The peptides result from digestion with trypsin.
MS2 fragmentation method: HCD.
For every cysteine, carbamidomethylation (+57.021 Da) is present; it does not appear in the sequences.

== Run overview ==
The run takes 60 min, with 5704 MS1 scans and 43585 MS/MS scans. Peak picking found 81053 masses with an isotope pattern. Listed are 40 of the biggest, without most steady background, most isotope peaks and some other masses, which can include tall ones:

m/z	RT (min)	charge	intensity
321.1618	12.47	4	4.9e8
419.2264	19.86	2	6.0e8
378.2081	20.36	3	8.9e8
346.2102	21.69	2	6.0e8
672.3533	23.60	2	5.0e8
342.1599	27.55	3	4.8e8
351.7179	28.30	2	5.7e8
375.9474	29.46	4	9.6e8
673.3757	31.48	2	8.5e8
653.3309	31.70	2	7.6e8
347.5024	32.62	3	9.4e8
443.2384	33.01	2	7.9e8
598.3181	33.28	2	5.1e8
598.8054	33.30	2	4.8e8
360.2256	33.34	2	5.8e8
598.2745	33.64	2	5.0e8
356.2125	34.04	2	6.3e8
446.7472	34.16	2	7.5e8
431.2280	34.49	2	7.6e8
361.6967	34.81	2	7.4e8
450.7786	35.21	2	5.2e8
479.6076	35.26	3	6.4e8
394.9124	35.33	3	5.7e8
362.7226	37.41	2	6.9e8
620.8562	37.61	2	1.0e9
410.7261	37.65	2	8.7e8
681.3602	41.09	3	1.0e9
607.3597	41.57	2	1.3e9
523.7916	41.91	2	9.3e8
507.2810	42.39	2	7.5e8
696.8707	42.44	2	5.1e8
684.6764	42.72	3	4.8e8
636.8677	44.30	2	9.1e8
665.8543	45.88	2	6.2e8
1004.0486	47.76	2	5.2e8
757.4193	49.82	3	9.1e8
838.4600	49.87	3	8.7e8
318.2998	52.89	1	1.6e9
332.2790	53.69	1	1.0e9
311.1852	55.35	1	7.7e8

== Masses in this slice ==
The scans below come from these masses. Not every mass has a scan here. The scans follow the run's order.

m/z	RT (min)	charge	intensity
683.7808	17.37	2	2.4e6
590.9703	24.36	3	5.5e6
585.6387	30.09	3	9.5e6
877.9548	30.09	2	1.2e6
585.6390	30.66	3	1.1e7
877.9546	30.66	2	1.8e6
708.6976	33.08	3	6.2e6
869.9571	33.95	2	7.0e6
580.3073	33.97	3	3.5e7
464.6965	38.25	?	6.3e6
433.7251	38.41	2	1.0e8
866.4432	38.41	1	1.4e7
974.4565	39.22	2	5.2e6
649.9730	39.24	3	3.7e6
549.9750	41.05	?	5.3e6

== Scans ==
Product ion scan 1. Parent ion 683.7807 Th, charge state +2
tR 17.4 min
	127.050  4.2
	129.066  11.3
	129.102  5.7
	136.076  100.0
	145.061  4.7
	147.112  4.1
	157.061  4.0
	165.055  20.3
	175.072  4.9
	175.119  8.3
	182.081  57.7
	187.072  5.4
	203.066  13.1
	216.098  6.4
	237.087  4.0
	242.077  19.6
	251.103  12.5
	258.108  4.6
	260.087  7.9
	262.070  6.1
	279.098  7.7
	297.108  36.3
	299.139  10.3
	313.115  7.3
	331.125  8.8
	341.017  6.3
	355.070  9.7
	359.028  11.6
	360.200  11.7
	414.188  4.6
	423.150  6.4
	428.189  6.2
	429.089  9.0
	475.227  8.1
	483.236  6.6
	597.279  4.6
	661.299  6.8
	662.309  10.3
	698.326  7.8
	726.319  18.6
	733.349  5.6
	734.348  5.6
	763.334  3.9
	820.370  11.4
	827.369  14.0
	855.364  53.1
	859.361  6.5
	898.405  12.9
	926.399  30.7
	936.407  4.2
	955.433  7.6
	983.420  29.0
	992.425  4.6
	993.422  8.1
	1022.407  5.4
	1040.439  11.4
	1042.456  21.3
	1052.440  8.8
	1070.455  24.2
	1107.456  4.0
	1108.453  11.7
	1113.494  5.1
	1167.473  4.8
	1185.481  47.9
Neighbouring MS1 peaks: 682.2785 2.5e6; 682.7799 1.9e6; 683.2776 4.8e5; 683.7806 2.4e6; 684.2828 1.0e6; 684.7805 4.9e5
Ions assigned: imm(Y) at 136.08, y1 at 182.08, b6 at 855.36, b10 at 1185.48, y2 at 297.11, b7 at 926.40, b8 at 983.42, b9 at 1070.46, a9 at 1042.46, GSD-H2O internal at 242.08, b5 at 726.32, a6 at 827.37, SD internal at 203.07, a7 at 898.41, AG internal at 129.07, a2 at 299.14, b9-H2O at 1052.44, AGSD internal at 331.13, GSD internal at 260.09, a5 at 698.33, y2-H2O at 279.10, a8 at 955.43, b3 at 483.24, y4-H2O at 423.15, AGS internal at 216.10, b6++ at 428.19, SD-CO internal at 175.07, b10-H2O at 1167.47, GS internal at 145.06, b4 at 597.28, EAG internal at 258.11, GS-H2O internal at 127.05
Best candidate: YYRNEEAGSDY [0.99]

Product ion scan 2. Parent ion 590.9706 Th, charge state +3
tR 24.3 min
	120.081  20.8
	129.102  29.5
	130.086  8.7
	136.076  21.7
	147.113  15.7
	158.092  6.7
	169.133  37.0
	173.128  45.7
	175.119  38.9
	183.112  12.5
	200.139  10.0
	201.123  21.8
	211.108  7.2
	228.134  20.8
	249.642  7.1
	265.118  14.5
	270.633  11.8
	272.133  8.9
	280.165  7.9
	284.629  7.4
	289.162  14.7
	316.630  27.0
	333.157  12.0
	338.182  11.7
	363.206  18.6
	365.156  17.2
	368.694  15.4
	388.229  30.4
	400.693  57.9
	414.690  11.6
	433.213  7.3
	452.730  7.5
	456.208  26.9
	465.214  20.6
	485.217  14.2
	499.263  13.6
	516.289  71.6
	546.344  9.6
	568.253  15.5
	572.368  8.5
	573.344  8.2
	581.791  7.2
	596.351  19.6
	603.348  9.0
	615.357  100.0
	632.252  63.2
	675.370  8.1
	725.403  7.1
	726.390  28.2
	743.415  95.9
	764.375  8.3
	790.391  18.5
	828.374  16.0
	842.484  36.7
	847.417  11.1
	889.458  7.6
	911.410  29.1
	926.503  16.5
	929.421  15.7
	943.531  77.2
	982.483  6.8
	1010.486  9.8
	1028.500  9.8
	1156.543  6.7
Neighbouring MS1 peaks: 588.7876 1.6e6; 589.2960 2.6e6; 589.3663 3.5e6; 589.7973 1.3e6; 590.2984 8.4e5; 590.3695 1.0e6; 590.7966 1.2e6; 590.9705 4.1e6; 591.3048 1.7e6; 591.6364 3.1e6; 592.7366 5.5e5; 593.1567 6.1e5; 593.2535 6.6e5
Ions assigned: y5 at 615.36, y6 at 743.42, y8 at 943.53, y4 at 516.29, b5 at 632.25, a2 at 173.13, y1 at 175.12, y7 at 842.48, y3 at 388.23, b8-H2O at 911.41, y6-NH3 at 726.39, b5++ at 316.63, b8-H2O++ at 456.21, b2 at 201.12, VQ internal at 228.13, b8++ at 465.21, b6++ at 365.16, y8-NH3 at 926.50, b7 at 828.37, b8 at 929.42, b5-CH4SO at 568.25, y2 at 289.16, b4 at 485.22, y4-NH3 at 499.26, b2-H2O at 183.11, b3 at 338.18, b7++ at 414.69, VQ-CO internal at 200.14, b9-H2O at 1010.49, y2-NH3 at 272.13, b7-CH4SO at 764.38, b10 at 1156.54, y1-NH3 at 158.09
Best candidate: TVHM[Oxidation]M[Oxidation]PVTVQVQVNR [0.99]

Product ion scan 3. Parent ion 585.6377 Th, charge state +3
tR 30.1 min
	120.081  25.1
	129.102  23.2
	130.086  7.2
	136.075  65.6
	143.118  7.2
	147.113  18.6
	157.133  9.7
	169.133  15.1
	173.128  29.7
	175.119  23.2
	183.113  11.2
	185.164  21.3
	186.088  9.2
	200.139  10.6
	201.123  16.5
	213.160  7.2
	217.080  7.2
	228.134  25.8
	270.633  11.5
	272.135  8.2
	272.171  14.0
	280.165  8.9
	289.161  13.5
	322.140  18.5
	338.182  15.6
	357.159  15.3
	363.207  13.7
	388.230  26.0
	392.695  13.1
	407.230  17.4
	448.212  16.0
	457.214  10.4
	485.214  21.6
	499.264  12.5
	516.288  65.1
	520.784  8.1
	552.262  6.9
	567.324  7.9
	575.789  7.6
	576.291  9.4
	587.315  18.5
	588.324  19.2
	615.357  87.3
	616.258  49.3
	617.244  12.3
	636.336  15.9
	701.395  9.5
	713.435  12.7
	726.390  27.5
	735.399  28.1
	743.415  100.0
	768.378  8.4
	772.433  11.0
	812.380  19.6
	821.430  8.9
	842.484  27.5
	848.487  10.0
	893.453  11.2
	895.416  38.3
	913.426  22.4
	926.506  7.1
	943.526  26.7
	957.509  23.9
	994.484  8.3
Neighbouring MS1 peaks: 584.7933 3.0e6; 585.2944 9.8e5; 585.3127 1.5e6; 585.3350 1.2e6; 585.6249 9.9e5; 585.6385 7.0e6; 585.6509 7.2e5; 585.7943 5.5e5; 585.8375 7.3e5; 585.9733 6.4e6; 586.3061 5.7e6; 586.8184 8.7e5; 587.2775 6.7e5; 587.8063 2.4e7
Against scan 2, this peptide measures about 16.00 Da lighter. Recurring here: scan 2's y1, y2, y3, y4, y5, y6, y7 and y8. Shifted by that mass, divided by the ion's charge: scan 2's b5 to 616.26, b6++ to 357.16, b7 to 812.38, b8 to 913.43, b8++ to 457.21.
Ions assigned: y6 at 743.42, y5 at 615.36, y4 at 516.29, b5 at 616.26, b8-H2O at 895.42, a2 at 173.13, y6-NH3 at 726.39, y7 at 842.48, y8 at 943.53, y3 at 388.23, VQ internal at 228.13, y1 at 175.12, b8 at 913.43, b4 at 485.21, b7 at 812.38, b2 at 201.12, b8-H2O++ at 448.21, b3 at 338.18, b6++ at 357.16, y2 at 289.16, y4-NH3 at 499.26, b2-H2O at 183.11, VQ-CO internal at 200.14, b8++ at 457.21, b9-H2O at 994.48, y2-NH3 at 272.14, y8-NH3 at 926.51, b5-CH4SO at 552.26
Best candidate: TVHM[Oxidation]MPVTVQVQVNR [0.85]; or TVHMM[Oxidation]PVTVQVQVNR [0.10]
Positional isomers that this scan does not fully resolve.

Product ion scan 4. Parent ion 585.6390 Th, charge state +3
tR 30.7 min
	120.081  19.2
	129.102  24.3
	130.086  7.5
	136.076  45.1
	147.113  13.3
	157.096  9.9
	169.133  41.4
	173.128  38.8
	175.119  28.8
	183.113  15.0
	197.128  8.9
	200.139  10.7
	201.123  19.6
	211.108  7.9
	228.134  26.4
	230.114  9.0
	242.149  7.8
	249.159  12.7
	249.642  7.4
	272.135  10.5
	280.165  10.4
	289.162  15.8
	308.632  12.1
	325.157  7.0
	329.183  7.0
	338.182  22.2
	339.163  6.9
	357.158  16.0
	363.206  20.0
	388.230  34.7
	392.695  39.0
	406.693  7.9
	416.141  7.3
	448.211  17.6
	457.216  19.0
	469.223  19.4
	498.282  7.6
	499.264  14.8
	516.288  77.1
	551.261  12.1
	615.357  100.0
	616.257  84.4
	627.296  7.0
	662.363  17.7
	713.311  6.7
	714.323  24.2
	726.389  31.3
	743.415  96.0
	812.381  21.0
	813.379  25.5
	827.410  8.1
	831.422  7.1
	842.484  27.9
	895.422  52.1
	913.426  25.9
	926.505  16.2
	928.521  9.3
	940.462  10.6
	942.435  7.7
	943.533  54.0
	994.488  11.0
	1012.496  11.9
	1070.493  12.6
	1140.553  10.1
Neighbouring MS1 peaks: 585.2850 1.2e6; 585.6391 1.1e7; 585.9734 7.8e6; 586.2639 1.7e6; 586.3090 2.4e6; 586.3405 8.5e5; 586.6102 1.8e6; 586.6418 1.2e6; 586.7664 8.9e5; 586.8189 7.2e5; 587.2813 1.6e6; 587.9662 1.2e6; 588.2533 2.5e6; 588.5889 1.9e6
The same precursor as scan 3. A modification may sit on another residue here, which would move the fragments between the two sites. Shared peaks include that scan's y1, y2, y3, y4, y5, y6, y7 and y8.
Ions assigned: y5 at 615.36, y6 at 743.42, b5 at 616.26, y4 at 516.29, y8 at 943.53, b8-H2O at 895.42, PV-CO internal at 169.13, a2 at 173.13, y3 at 388.23, y6-NH3 at 726.39, y1 at 175.12, y7 at 842.48, VQ internal at 228.13, b8 at 913.43, b3 at 338.18, b7 at 812.38, b2 at 201.12, b4 at 469.22, b8++ at 457.22, b8-H2O++ at 448.21, y8-NH3 at 926.51, b6++ at 357.16, y2 at 289.16, b2-H2O at 183.11, y4-NH3 at 499.26, b5++ at 308.63, b9 at 1012.50, b9-H2O at 994.49, VQ-CO internal at 200.14, y2-NH3 at 272.14, b10 at 1140.55, PV internal at 197.13, b7++ at 406.69, y4-H2O at 498.28, HMM[Oxidation] internal at 416.14, TVQ internal at 329.18, b6 at 713.31
Best candidate: TVHMM[Oxidation]PVTVQVQVNR [0.95]

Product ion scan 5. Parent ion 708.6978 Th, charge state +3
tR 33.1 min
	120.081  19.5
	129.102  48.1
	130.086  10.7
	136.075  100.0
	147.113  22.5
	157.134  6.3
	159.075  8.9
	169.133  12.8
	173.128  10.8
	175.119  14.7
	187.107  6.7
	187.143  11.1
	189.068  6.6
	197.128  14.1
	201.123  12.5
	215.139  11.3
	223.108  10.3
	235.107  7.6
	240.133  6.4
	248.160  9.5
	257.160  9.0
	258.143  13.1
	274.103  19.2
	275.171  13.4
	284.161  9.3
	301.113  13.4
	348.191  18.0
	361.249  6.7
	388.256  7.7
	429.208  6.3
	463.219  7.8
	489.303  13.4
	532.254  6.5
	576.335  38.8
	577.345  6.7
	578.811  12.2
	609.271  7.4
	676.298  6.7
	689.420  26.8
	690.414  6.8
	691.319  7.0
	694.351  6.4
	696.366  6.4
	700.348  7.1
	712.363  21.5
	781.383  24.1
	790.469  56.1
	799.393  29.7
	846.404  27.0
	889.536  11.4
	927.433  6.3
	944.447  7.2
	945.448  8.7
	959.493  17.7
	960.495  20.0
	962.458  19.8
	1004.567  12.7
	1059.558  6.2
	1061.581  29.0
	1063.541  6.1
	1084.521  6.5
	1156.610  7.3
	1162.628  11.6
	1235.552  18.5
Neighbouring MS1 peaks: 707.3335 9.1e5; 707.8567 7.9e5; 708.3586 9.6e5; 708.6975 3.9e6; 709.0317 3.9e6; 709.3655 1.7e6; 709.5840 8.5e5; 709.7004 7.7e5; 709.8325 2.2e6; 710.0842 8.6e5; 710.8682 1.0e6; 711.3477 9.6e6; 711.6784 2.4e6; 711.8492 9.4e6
Ions assigned: imm(Y) at 136.08, y7 at 790.47, y1-H2O at 129.10, y5 at 576.34, b8 at 799.39, y10 at 1061.58, y6 at 689.42, b8-H2O at 781.38, y1 at 147.11, b7 at 712.36, b9 at 962.46, TGD internal at 274.10, b12 at 1235.55, TI-H2O internal at 197.13, y2 at 275.17, b3 at 301.11, y4 at 489.30, y2-NH3 at 258.14, y9 at 1004.57, VT internal at 201.12, y11 at 1162.63, y8 at 889.54, TI internal at 215.14, TI-CO internal at 187.14, VT-CO internal at 173.13, y1-NH3 at 130.09, PSV internal at 284.16, y2-H2O at 257.16, TG internal at 159.08, y3 at 388.26, b12-H2O++ at 609.27, b9-H2O at 944.45, SV internal at 187.11, b10++ at 532.25, b7-H2O at 694.35, b4 at 429.21
Best candidate: N[Deamidated]GQKPSVSYTGDVTISTIQK [0.98]

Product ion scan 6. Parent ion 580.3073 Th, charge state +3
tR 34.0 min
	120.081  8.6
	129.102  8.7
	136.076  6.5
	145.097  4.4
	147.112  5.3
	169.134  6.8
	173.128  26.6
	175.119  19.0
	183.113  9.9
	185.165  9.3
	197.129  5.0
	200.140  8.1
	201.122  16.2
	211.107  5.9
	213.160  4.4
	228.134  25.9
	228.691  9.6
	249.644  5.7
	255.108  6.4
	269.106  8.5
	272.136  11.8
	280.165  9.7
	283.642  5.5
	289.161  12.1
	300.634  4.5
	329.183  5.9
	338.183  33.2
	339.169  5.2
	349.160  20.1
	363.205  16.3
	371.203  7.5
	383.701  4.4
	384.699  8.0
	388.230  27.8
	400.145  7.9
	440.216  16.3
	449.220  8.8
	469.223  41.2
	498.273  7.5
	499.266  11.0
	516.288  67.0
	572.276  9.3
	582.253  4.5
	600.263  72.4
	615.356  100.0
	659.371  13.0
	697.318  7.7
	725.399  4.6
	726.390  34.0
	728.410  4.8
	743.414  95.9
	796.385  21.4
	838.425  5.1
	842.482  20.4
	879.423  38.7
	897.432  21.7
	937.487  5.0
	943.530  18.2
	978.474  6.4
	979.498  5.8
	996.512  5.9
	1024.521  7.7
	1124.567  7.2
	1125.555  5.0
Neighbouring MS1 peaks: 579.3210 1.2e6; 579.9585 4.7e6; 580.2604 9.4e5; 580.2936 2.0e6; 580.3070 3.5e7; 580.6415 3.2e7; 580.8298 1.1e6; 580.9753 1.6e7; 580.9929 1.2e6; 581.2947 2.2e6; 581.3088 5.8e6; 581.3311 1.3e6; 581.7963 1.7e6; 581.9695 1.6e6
Relative to scan 3, this peptide measures about 15.99 Da lighter. Recurring here: that scan's y1, y2, y3, y4, y5, y6, y7 and y8. Moved by the same mass, divided by the ion's charge: that scan's b4 to 469.22, b5 to 600.26, b6++ to 349.16, b7 to 796.39, b8 to 897.43.
Ions assigned: y5 at 615.36, y6 at 743.41, b5 at 600.26, y4 at 516.29, b4 at 469.22, b8-H2O at 879.42, y6-NH3 at 726.39, b3 at 338.18, y3 at 388.23, a2 at 173.13, VQ internal at 228.13, b8 at 897.43, b7 at 796.39, y7 at 842.48, b6++ at 349.16, y1 at 175.12, y8 at 943.53, b8-H2O++ at 440.22, b2 at 201.12, y2 at 289.16, y2-NH3 at 272.14, y4-NH3 at 499.27, b2-H2O at 183.11, b8++ at 449.22, HM internal at 269.11, VQ-CO internal at 200.14, HMM internal at 400.15, b6 at 697.32, y3-NH3 at 371.20, b10 at 1124.57, PV-CO internal at 169.13, TVQ internal at 329.18, PV internal at 197.13, b5++ at 300.63, b5-H2O at 582.25
Best candidate: TVHMMPVTVQVQVNR [0.99]

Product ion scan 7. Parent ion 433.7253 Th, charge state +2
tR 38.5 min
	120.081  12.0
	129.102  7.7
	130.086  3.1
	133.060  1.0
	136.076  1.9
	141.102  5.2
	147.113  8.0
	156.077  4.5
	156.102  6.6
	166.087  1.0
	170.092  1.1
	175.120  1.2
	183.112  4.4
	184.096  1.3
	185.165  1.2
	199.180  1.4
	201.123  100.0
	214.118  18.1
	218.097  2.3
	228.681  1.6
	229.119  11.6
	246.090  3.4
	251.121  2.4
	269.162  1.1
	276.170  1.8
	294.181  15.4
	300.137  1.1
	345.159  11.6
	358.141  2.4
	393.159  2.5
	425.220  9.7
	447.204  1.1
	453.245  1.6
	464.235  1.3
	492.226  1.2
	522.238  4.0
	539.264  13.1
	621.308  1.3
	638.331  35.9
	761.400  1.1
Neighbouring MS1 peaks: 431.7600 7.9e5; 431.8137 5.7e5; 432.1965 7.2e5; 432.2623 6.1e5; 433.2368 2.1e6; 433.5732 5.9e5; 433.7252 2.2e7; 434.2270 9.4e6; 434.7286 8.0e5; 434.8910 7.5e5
Ions assigned: a2 at 201.12, y5 at 638.33, VN internal at 214.12, y2 at 294.18, y4 at 539.26, imm(F) at 120.08, b2 at 229.12, VNM internal at 345.16, y3 at 425.22, y1 at 147.11, y1-H2O at 129.10, y4-NH3 at 522.24, NM internal at 246.09, y1-NH3 at 130.09, NMF internal at 393.16, NM-CO internal at 218.10, y2-H2O at 276.17, y5-NH3 at 621.31, VNMF internal at 492.23
Best candidate: DIVNMFK [0.85]; or other [0.15]

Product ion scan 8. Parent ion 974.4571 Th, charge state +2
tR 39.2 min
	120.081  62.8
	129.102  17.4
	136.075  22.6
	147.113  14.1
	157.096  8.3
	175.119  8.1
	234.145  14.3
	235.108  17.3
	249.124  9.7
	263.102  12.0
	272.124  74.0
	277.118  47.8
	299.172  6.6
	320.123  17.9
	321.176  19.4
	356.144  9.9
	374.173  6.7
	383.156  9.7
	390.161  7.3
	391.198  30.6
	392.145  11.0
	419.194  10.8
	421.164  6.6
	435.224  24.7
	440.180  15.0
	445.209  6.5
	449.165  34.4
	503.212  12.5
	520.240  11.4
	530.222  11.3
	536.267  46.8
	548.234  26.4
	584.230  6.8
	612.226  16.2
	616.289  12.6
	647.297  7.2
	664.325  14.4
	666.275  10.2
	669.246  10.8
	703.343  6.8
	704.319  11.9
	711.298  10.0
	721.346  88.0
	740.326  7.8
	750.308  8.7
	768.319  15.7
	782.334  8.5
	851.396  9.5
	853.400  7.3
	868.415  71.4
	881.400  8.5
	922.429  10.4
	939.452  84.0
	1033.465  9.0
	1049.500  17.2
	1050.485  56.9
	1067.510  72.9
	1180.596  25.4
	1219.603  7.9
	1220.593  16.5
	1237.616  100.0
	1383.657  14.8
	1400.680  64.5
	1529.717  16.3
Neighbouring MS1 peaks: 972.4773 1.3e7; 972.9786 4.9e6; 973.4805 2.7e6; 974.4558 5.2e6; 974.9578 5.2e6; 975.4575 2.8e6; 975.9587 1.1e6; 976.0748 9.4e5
Ions assigned: y12 at 1237.62, y7 at 721.35, y9 at 939.45, b3 at 272.12, y10 at 1067.51, y8 at 868.42, y13 at 1400.68, imm(F) at 120.08, y10-NH3 at 1050.49, FE internal at 277.12, y5 at 536.27, GDFE internal at 449.17, a4 at 391.20, b5 at 548.23, y11 at 1180.60, y4 at 435.22, imm(Y) at 136.08, y3 at 321.18, GDF internal at 320.12, a2 at 129.10, DF-CO internal at 235.11, y10-H2O at 1049.50, y12-NH3 at 1220.59, y14 at 1529.72, b7 at 768.32, FEY internal at 440.18, y13-NH3 at 1383.66, y6 at 664.33, y2 at 234.15, y1 at 147.11, DF internal at 263.10, y7-NH3 at 704.32, a5 at 520.24, b5-H2O at 530.22, DFE internal at 392.15, b4 at 419.19, y9-NH3 at 922.43, b6 at 711.30, FE-CO internal at 249.12, y8-NH3 at 851.40, b7-H2O at 750.31, b8 at 881.40, b2 at 157.10, y12-H2O at 1219.60, a7 at 740.33, TNSS internal at 390.16, y6-NH3 at 647.30, y7-H2O at 703.34, GIQ internal at 299.17
Best candidate: VGDFEYGIQAFGQTNSSK [0.99]

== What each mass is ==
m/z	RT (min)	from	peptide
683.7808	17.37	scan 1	YYRNEEAGSDY
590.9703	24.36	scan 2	TVHM[Oxidation]M[Oxidation]PVTVQVQVNR
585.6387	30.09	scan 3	TVHM[Oxidation]MPVTVQVQVNR (site uncertain)
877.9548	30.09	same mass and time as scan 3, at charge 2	TVHM[Oxidation]MPVTVQVQVNR (site uncertain)
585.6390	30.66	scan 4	TVHMM[Oxidation]PVTVQVQVNR
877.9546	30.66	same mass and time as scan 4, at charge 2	TVHMM[Oxidation]PVTVQVQVNR
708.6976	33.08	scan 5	N[Deamidated]GQKPSVSYTGDVTISTIQK
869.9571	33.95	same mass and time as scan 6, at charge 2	TVHMMPVTVQVQVNR
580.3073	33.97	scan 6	TVHMMPVTVQVQVNR
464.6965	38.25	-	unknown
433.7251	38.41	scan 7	DIVNMFK
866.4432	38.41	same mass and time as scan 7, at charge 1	DIVNMFK
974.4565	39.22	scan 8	VGDFEYGIQAFGQTNSSK
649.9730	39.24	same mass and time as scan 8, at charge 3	VGDFEYGIQAFGQTNSSK
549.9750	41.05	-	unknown